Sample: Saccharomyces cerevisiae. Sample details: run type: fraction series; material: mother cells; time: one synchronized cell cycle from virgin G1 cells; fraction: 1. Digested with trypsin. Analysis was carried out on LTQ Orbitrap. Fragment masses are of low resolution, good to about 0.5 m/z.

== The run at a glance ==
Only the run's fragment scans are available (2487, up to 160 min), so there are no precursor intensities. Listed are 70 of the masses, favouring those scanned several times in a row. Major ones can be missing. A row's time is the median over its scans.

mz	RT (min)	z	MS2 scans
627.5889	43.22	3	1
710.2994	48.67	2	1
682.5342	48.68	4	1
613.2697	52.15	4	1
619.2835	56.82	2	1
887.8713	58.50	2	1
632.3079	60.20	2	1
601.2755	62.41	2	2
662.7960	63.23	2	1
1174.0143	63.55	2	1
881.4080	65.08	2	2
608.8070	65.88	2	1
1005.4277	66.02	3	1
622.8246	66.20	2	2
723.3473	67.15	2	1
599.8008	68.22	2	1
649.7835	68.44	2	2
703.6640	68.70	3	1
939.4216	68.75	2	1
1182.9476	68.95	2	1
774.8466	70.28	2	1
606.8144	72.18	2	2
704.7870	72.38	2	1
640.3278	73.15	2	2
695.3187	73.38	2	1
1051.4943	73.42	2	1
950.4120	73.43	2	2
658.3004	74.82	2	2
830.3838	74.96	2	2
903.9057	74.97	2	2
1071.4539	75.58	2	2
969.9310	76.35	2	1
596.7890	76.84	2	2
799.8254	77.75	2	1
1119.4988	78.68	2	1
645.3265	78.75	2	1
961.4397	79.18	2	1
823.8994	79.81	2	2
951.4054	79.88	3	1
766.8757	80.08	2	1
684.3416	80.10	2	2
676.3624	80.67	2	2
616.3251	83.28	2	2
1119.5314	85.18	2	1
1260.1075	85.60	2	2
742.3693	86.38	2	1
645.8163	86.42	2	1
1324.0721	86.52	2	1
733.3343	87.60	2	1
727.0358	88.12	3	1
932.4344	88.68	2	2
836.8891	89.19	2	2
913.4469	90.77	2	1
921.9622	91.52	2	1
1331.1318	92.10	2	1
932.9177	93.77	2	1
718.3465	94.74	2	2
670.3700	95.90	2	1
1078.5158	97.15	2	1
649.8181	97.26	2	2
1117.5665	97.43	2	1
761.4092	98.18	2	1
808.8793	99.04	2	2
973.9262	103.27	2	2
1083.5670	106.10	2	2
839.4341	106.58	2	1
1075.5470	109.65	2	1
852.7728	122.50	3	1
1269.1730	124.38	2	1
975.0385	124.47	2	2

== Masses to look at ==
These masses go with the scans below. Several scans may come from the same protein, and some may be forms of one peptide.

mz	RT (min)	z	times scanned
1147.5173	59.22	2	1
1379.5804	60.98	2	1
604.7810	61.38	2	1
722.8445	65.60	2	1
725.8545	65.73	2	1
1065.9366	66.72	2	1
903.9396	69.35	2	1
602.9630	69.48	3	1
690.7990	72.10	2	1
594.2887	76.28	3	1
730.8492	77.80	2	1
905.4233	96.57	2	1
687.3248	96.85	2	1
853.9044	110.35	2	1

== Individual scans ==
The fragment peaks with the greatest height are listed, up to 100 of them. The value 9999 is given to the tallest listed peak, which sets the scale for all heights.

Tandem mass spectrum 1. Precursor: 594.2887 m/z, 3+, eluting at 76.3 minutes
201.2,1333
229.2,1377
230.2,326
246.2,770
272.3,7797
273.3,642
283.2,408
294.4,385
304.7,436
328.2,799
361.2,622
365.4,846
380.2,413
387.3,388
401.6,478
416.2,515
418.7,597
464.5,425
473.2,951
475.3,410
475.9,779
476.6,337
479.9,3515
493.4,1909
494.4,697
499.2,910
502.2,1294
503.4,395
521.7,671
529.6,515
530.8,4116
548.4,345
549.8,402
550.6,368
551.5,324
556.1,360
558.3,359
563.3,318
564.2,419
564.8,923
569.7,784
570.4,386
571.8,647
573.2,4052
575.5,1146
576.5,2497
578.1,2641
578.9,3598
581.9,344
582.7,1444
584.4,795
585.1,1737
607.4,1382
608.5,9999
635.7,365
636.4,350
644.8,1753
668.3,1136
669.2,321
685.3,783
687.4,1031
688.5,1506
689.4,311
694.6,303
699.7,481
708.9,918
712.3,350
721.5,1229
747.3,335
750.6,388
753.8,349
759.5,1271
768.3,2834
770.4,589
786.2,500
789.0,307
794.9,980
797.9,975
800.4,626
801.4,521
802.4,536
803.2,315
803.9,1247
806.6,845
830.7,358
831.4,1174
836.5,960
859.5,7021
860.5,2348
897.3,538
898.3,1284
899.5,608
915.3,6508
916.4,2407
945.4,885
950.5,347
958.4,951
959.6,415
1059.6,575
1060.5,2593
Peptide matches:
* NMNKP(+15.99)C(+57.02)ALDLKM(+15.99)GTR, probability 65%
* NM(+15.99)NKPC(+57.02)ALDLKM(+15.99)GTR, probability 30%
Localization is not certain.
Annotated peaks, assuming the first:
y4	479.9
y5	608.5
y6	721.5
y7	836.5
y7^2	418.7
y13^2	768.3
b2	246.2
b8	945.4
b8^2	473.2
b9	1060.5
b9^2	530.8
b14^2	803.9
b2-NH3	229.2
b14-H2O^2	794.9

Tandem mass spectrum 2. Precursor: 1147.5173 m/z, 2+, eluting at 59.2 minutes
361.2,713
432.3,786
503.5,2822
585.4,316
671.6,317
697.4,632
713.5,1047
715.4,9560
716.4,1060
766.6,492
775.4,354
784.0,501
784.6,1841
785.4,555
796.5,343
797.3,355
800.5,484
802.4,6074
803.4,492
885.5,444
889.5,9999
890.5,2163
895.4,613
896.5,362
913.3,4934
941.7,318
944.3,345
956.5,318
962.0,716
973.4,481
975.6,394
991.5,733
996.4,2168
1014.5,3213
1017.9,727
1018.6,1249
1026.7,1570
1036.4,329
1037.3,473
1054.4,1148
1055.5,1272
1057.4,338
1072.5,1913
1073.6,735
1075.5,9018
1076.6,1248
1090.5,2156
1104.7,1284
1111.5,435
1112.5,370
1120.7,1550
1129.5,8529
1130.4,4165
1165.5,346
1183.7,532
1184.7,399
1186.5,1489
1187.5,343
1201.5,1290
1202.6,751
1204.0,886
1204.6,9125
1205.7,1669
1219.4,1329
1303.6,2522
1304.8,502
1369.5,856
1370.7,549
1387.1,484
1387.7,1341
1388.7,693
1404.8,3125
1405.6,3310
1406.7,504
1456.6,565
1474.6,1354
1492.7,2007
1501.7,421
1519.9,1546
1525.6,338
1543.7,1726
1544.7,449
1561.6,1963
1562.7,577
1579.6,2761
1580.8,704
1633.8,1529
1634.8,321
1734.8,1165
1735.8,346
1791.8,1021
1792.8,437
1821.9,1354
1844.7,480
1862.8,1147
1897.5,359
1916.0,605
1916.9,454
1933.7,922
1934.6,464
Peptide matches:
* IEETSTNDTVEGESSPDAAVSR, probability 99%
Annotated peaks:
y3	361.2
y4	432.3
y5	503.5
y7	715.4
y8	802.4
y9	889.5
y10	1018.6
y11	1075.5
y12	1204.6
y13	1303.6
y14	1404.8
y15	1519.9
y16	1633.8
y17	1734.8
y18	1821.9
y19^2	962.0
y20^2	1026.7
b7	775.4
b9	991.5
b10	1090.5
b11	1219.4
b13	1405.6
b14	1492.7
b15	1579.6
b17	1791.8
b18	1862.8
b19	1933.7
y7-H2O	697.4
y12-H2O	1186.5
y15-H2O	1501.7
b9-H2O	973.4
b10-H2O	1072.5
b11-H2O	1201.5
b14-H2O	1474.6
b15-H2O	1561.6
b18-H2O	1844.7
b19-H2O	1916.0
y14-NH3 or b13-H2O	1387.7
y7 13C	716.4
y8 13C	803.4
y11 13C	1076.6
y12 13C	1205.7
b13 13C	1406.7
b15 13C	1580.8
y16 13C	1634.8
y17 13C	1735.8
b17 13C	1792.8
b19 13C	1934.6

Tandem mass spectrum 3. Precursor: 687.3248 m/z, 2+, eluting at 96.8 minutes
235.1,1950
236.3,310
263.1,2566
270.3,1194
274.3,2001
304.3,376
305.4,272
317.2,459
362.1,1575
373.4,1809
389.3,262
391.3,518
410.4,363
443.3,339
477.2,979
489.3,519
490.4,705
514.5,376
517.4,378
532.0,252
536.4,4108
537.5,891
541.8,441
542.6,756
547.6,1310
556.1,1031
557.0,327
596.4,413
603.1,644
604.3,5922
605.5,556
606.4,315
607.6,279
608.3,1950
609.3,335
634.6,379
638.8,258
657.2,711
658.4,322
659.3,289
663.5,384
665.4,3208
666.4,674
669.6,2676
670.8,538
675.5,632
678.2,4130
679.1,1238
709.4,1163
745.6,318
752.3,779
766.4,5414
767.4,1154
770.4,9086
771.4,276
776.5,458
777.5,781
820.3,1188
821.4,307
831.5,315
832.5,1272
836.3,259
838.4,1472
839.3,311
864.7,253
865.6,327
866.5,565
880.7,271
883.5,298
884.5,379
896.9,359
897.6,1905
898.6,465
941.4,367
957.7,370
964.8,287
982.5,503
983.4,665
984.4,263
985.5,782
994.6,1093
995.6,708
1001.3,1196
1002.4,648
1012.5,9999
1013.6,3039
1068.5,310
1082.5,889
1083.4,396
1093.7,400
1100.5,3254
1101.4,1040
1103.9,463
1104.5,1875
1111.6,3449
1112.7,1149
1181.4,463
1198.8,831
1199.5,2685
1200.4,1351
Peptide matches:
* DFVDMTEYVVR, probability 99%
Annotated peaks:
y2	274.3
y3	373.4
y4	536.4
y5	665.4
y6	766.4
y7	897.6
y8	1012.5
y9	1111.6
b2	263.1
b3	362.1
b4	477.2
b5	608.3
b6	709.4
b7	838.4
b8	1001.3
b9	1100.5
b10	1199.5
y8-H2O	994.6
b7-H2O	820.3
b8-H2O	983.4
b9-H2O	1082.5
a2	235.1
parent-H2O^2	678.2
y4 13C	537.5
b5 13C	609.3
y5 13C	666.4
y6 13C	767.4
b7-H2O 13C	821.4
b7 13C	839.3
y7 13C	898.6
b8-H2O 13C	984.4
y8-H2O 13C	995.6
b8 13C	1002.4
y8 13C	1013.6
b9-H2O 13C	1083.4
b9 13C	1101.4
y9 13C	1112.7
b10 13C	1200.4

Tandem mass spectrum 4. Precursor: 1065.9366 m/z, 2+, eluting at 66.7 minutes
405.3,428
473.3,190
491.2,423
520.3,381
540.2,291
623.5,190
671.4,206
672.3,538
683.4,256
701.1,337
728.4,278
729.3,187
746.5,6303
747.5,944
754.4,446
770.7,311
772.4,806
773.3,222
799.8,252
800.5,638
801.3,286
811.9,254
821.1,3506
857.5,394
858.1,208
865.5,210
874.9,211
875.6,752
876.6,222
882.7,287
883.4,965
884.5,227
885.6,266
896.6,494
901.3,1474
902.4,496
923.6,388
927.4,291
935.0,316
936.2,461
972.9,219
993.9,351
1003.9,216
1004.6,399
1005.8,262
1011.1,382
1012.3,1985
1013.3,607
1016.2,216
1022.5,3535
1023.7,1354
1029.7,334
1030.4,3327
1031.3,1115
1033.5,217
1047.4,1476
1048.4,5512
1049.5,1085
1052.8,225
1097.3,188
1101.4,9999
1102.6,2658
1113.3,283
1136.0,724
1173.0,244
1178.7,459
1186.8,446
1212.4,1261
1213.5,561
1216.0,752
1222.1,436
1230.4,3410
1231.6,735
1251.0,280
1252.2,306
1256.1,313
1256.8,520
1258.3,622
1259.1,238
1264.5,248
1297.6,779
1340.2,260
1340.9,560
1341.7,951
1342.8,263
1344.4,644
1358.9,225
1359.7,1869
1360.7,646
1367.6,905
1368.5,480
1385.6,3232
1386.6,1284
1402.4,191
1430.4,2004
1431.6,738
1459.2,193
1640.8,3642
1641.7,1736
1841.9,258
Peptide matches:
* METEPLAEEPEEPEDDDR, probability 99%
Annotated peaks:
y3	405.3
y4	520.3
y6	746.5
y9	1101.4
y10	1230.4
y11	1359.7
y12	1430.4
y14	1640.8
y14^2	821.1
b4	491.2
b7	772.4
b8	901.3
b9	1030.4
b12	1385.6
b16	1841.9
y10-H2O	1212.4
y11-H2O	1341.7
b4-H2O	473.3
b6-H2O	683.4
b7-H2O	754.4
b8-H2O	883.4
b9-H2O	1012.3
b12-H2O	1367.6
y6 13C	747.5
b7 13C	773.3
b8-H2O 13C	884.5
b8 13C	902.4
b9-H2O 13C	1013.3
b9 13C	1031.3
y9 13C	1102.6
y10 13C	1231.6
y11-H2O 13C	1342.8
y11 13C	1360.7
b12-H2O 13C	1368.5
b12 13C	1386.6
y12 13C	1431.6
y14 13C	1641.7

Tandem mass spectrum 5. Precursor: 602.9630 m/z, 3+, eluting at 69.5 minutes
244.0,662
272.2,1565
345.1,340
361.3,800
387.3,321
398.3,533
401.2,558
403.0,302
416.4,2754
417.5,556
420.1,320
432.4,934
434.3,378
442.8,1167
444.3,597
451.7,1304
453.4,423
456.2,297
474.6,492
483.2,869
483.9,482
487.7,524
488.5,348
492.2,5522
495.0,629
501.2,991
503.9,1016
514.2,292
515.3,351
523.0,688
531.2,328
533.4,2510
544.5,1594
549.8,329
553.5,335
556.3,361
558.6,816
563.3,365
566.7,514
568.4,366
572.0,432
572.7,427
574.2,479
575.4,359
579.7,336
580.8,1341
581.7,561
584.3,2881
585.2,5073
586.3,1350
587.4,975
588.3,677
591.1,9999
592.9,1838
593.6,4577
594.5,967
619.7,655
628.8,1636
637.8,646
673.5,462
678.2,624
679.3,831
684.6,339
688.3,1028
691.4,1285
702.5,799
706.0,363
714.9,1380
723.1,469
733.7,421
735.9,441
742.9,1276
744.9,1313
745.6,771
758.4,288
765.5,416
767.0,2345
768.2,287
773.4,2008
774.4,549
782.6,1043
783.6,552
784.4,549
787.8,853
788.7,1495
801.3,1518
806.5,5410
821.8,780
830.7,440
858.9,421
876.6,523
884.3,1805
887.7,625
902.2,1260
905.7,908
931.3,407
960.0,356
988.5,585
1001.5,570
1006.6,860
Peptide matches:
* DQTNDQVTVDSATATLK, probability 99%
Annotated peaks:
y3	361.3
y4	432.4
y5	533.4
y7	691.4
y8	806.5
y9	905.7
y10	1006.6
y10^2	503.9
y15^2	782.6
b3	345.1
b5	574.2
b7	801.3
b8^2	451.7
b9	1001.5
b9^2	501.2
b13^2	688.3
y7-H2O	673.5
y11-H2O^2	544.5
b5-H2O	556.3
b8-H2O^2	442.8
b9-H2O^2	492.2
b11-H2O^2	593.6
b12-H2O^2	628.8
b13-H2O^2	679.3
b14-H2O^2	714.9
y15-H2O^2 or a7	773.4

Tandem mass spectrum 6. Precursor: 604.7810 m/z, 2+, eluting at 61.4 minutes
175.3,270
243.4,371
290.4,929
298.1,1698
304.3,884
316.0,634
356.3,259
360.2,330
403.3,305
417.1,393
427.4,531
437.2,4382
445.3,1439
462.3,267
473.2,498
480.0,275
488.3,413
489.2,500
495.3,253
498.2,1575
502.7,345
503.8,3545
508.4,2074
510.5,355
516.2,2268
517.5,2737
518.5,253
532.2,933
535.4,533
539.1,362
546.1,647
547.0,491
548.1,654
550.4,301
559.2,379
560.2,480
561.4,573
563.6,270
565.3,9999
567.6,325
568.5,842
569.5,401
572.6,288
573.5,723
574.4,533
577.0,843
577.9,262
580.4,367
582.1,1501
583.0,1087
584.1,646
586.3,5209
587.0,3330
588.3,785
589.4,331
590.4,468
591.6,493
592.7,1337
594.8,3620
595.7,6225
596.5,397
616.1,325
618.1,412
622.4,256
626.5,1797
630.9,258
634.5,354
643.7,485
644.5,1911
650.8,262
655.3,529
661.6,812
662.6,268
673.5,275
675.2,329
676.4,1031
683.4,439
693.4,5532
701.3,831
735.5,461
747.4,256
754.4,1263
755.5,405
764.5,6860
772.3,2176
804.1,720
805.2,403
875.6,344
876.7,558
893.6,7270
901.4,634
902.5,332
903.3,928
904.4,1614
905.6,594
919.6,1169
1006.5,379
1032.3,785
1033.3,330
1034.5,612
Peptide matches:
* DSIEAQGAFDR, probability 99%
Annotated peaks:
y2	290.4
y3	437.2
y4	508.4
y5	565.3
y6	693.4
y7	764.5
y8	893.6
y9^2	503.8
b4	445.3
b5	516.2
b6	644.5
b7	701.3
b8	772.3
b9	919.6
b10	1034.5
y6-NH3	676.4
y7-NH3	747.4
b3-H2O	298.1
b4-H2O	427.4
b5-H2O	498.2
b6-H2O	626.5
b7-H2O	683.4
b8-H2O	754.4
b9-H2O	901.4
parent-H2O^2	595.7

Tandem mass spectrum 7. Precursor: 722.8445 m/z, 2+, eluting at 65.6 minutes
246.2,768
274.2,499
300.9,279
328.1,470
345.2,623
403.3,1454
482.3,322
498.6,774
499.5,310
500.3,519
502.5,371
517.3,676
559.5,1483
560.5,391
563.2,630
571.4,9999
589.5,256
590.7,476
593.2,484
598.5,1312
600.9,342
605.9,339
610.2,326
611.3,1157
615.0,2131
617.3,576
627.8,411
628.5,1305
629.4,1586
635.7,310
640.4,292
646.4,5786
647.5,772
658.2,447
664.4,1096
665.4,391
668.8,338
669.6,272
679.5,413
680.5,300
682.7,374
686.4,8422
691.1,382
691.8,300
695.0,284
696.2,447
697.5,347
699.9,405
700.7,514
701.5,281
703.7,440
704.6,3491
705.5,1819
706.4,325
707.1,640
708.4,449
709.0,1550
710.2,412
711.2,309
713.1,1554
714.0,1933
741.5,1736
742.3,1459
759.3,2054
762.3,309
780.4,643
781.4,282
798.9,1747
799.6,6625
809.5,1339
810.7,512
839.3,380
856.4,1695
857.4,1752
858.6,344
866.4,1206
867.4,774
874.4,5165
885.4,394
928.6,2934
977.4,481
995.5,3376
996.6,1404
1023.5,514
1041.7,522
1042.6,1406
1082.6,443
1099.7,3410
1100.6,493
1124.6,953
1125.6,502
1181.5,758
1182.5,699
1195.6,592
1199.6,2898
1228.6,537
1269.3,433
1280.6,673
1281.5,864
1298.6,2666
Peptide matches:
* DTEGNELDPEVVK, probability 99%
Annotated peaks:
y2	246.2
y5	571.4
y6	686.4
y7	799.6
y8	928.6
y9	1042.6
y10	1099.7
y11	1228.6
y11^2	615.0
b4	403.3
b5	517.3
b6	646.4
b7	759.3
b8	874.4
b11	1199.6
b12	1298.6
b5-NH3	500.3
b7-H2O	741.5
b8-H2O	856.4
b8-NH3	857.4
b12-H2O	1280.6
parent-H2O^2	714.0
b6 13C	647.5
b8-NH3 13C	858.6

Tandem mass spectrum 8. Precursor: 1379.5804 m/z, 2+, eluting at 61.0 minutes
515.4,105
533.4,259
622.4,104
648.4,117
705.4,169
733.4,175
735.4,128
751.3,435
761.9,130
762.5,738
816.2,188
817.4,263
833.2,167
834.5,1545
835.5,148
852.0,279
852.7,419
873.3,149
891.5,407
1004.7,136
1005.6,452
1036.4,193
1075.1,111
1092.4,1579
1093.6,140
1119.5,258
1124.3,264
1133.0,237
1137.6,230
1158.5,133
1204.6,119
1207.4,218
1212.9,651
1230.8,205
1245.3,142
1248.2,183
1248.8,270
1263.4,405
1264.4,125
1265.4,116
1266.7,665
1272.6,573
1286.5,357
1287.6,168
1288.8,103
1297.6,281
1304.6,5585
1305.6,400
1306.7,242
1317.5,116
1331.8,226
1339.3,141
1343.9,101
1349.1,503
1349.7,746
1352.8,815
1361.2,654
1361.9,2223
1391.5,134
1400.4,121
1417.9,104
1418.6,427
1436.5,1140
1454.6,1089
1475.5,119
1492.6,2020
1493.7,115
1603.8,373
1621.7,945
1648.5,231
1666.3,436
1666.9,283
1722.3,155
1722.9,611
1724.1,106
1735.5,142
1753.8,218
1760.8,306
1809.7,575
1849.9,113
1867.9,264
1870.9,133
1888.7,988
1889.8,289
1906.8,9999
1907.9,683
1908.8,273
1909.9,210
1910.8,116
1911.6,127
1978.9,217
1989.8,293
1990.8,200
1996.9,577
Peptide matches:
* M(+15.99)SIRNDNASGGYM(+15.99)QPDQSSNASMHK, probability 30%
* M(+15.99)SIRNDNASGGYMQPDQSSNASM(+15.99)HK, probability 5%
Localization is not certain.
Annotated peaks, assuming the first:
y16	1753.8
b9	1005.6
b11	1119.5
y14-H2O	1621.7

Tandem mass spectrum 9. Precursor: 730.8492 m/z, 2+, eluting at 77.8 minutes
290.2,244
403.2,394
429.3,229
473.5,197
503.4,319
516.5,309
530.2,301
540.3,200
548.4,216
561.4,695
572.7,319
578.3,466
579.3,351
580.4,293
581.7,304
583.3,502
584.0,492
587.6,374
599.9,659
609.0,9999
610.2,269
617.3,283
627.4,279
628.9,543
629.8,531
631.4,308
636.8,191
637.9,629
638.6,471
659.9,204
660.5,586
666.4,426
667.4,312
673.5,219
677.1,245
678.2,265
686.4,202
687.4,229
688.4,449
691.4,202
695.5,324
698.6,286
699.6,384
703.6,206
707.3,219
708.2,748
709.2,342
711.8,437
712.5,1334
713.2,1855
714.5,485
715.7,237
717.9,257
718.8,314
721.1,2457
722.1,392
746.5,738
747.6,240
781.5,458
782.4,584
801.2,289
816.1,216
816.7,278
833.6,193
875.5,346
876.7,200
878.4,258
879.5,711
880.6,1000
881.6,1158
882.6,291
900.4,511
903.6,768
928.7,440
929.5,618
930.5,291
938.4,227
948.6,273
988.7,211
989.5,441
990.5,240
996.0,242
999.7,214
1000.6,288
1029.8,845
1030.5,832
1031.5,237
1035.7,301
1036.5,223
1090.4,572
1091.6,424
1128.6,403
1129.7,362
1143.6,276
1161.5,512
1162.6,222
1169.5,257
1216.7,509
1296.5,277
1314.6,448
Peptide matches:
* DEPSESGVVEVWK, probability 99%
Annotated peaks:
y4	561.4
y5	660.5
y8	903.6
y11	1216.7
y11^2	609.0
b4	429.3
b11	1128.6
b12	1314.6
b5-H2O	540.3
b6-H2O	627.4
b11 13C	1129.7

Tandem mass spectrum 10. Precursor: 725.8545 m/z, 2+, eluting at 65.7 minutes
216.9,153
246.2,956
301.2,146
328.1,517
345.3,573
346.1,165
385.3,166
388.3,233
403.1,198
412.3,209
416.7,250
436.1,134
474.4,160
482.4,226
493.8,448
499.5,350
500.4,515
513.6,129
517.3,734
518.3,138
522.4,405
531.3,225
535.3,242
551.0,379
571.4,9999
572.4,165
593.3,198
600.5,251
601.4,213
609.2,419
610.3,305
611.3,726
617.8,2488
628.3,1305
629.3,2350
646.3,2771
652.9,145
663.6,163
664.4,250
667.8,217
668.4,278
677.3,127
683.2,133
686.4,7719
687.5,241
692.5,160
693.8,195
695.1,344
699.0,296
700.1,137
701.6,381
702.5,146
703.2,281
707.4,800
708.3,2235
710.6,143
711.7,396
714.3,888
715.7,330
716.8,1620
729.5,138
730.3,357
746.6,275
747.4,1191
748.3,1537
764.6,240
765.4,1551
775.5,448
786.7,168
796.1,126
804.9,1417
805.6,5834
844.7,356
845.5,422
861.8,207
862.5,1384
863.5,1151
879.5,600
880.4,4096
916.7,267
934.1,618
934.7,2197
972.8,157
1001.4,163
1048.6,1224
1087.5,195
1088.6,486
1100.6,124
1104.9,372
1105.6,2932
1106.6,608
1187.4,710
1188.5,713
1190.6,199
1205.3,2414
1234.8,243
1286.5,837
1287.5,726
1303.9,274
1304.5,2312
Relative to scan 7, the neutral mass is about 6.02 Da heavier. Shared peaks include scan 7's b5 and b6. Moved by the same mass: that scan's y7 to 805.6, y8 to 934.7, y9 to 1048.6, y10 to 1105.6, y11 to 1234.8.
Peptide matches:
* DTEGNELDPEVVK(+6.02), probability 99%
Annotated peaks:
y7	805.6
y8	934.7
y9	1048.6
y10	1105.6
y11	1234.8
y11^2	617.8
y12^2	668.4
b5	517.3
b6	646.3
y10-NH3	1088.6
b3-H2O	328.1
b6-H2O	628.3
b6-NH3	629.3
parent-H2O^2	716.8
b5 13C	518.3
y10 13C	1106.6

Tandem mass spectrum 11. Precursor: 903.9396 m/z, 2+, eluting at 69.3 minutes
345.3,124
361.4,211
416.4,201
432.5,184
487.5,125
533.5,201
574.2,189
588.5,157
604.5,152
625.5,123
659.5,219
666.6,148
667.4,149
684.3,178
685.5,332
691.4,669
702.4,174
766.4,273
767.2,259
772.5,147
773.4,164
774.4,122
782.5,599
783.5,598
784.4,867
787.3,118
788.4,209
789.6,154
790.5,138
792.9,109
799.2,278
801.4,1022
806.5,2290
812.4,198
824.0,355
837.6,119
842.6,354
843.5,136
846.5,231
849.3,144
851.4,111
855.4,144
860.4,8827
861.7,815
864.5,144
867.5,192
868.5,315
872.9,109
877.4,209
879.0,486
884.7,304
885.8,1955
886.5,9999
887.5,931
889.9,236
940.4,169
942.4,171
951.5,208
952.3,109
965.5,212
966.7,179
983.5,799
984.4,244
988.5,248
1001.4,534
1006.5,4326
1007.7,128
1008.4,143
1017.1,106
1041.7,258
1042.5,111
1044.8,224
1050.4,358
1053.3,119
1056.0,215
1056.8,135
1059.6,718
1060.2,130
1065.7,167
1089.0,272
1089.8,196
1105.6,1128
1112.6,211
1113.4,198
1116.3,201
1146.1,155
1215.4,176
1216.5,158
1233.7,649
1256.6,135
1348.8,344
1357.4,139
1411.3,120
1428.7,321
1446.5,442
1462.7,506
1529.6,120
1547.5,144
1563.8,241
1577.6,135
The same neutral mass as scan 5, in a different charge state and at about the same time. Recurring here: that scan's b7, b9, y3, y7, y8, y10 and y15^2.
Peptide matches:
* DQTNDQVTVDSATATLK, probability 99%
Annotated peaks:
y3	361.4
y7	691.4
y8	806.5
y10	1006.5
y11	1105.6
y12	1233.7
y13	1348.8
y14	1462.7
y15	1563.8
y15^2	782.5
y16^2	846.5
b7	801.4
b9	1001.4
y8-H2O	788.4
y10-H2O	988.5
b7-NH3	784.4
b9-H2O	983.5
b14-H2O	1428.7

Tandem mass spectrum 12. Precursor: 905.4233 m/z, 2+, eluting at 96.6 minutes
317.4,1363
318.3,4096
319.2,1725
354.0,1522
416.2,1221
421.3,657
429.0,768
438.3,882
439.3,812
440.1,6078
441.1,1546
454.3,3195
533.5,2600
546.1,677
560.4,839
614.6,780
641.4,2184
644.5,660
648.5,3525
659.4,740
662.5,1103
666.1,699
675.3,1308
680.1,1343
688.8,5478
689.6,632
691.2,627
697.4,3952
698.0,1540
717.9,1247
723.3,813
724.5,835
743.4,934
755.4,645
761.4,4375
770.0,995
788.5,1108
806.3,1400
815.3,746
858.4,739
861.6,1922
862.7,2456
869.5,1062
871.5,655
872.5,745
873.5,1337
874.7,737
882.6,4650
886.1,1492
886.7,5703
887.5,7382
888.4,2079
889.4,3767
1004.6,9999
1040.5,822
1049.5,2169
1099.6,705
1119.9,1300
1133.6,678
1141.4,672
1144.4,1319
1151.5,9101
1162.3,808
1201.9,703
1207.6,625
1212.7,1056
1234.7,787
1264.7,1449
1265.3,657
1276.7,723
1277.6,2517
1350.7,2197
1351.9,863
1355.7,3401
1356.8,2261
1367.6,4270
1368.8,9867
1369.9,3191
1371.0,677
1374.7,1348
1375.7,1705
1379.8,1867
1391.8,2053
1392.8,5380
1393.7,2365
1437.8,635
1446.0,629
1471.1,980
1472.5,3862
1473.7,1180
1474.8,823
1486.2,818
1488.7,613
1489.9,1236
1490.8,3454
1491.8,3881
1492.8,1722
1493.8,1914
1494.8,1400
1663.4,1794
Peptide matches:
* VSEDDLFDQLDSEGIK, probability 99%
Annotated peaks:
y3	317.4
y5	533.5
y6	648.5
y7	761.4
y8	889.4
y9	1004.6
y10	1151.5
y11	1264.7
y12	1379.8
b5	546.1
b6	659.4
b7	806.3
b9	1049.5
b11	1277.6
b13	1493.8
y7-H2O	743.4
y8-H2O	871.5
y8-NH3	872.5
y10-H2O	1133.6
b6-H2O	641.4
b7-H2O	788.5

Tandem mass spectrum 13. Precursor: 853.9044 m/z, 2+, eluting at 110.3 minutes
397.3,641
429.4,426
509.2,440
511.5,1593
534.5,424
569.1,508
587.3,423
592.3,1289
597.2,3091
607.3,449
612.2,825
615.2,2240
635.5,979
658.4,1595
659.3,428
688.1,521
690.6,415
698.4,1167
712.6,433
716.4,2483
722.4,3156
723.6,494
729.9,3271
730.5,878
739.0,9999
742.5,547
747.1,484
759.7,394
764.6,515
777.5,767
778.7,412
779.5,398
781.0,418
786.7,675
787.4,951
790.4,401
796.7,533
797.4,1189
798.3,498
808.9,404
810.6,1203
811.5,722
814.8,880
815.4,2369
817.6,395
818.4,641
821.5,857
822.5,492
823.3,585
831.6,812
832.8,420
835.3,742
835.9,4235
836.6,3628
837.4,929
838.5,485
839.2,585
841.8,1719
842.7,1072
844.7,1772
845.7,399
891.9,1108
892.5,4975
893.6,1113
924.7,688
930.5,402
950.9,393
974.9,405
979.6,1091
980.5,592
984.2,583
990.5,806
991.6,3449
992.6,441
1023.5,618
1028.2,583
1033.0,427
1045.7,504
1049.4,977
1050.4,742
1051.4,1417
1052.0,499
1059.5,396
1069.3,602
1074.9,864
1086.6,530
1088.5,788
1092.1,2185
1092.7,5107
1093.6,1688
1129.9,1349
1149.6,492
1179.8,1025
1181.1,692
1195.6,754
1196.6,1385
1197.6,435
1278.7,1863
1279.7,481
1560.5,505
Peptide matches:
* DDPTWTVDLFNSYK(+6.02), probability 99%
Annotated peaks:
y6	777.5
y7	892.5
y8	991.6
y9	1092.7
y10	1278.7
y12^2	739.0
b4	429.4
b5	615.2
b6	716.4
b7	815.4
b8	930.5
b5-H2O	597.2
b6-H2O	698.4
b7-H2O	797.4
a5	587.3
a7 or y13-H2O^2	787.4
b7-H2O 13C	798.3
y7 13C	893.6
y8 13C	992.6
y9 13C	1093.6
y10 13C	1279.7

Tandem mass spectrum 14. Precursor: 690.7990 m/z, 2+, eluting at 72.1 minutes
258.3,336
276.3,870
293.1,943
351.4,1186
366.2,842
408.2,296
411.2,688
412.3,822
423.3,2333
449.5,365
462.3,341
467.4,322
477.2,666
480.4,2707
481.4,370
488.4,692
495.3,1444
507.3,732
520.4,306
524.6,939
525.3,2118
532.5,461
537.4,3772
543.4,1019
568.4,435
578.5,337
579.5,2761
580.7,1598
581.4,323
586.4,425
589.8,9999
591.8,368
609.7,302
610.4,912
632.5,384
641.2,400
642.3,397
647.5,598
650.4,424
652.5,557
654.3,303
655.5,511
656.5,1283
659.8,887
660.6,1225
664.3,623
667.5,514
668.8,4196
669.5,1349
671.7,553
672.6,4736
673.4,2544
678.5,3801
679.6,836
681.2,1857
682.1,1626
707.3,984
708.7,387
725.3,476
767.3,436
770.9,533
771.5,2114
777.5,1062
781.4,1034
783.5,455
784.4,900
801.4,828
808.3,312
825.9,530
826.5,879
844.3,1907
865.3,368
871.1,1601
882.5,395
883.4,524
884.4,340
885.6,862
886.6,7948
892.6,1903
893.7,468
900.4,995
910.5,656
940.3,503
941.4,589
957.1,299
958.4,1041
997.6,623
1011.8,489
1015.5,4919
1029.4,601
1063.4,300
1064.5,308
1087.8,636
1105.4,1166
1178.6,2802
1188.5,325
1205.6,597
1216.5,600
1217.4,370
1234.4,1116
Peptide matches:
* SDYEDDLNFEK(+6.02), probability 98%
Annotated peaks:
y4	543.4
y5	656.5
y6	771.5
y7	886.6
y8	1015.5
y9	1178.6
y9^2	589.8
b3	366.2
b4	495.3
b5	610.4
b6	725.3
y3-NH3	412.3
y4-H2O	525.3
y8-H2O	997.6
b4-H2O	477.2
b6-H2O	707.3
a4	467.4

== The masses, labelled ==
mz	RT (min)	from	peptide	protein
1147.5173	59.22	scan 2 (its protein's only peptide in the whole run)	IEETSTNDTVEGESSPDAAVSR	VPS72 (rests on one peptide)
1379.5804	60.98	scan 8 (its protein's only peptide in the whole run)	M(+15.99)SIRNDNASGGYM(+15.99)QPDQSSNASMHK (only a guess)	HNM1, if the peptide is right (rests on one peptide)
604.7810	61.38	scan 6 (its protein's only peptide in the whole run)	DSIEAQGAFDR	INP51 (rests on one peptide)
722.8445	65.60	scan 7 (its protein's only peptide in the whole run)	DTEGNELDPEVVK	PMT1 (rests on one peptide)
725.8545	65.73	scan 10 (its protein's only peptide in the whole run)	DTEGNELDPEVVK(+6.02)	PMT1 (rests on one peptide)
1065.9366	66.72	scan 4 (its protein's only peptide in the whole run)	METEPLAEEPEEPEDDDR	PTA1 (rests on one peptide)
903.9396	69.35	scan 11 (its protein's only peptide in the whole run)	DQTNDQVTVDSATATLK	IDP2 (rests on one peptide)
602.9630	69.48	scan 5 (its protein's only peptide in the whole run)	DQTNDQVTVDSATATLK	IDP2 (rests on one peptide)
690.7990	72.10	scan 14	SDYEDDLNFEK(+6.02)	BBC1
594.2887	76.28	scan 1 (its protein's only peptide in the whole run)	NMNKP(+15.99)C(+57.02)ALDLKM(+15.99)GTR (site uncertain)	KCS1 (rests on one peptide)
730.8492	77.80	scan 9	DEPSESGVVEVWK	YCR016W
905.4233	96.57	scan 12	VSEDDLFDQLDSEGIK	CIC1
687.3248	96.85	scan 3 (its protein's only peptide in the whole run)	DFVDMTEYVVR	YAP1802 (rests on one peptide)
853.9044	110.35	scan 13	DDPTWTVDLFNSYK(+6.02)	GAS1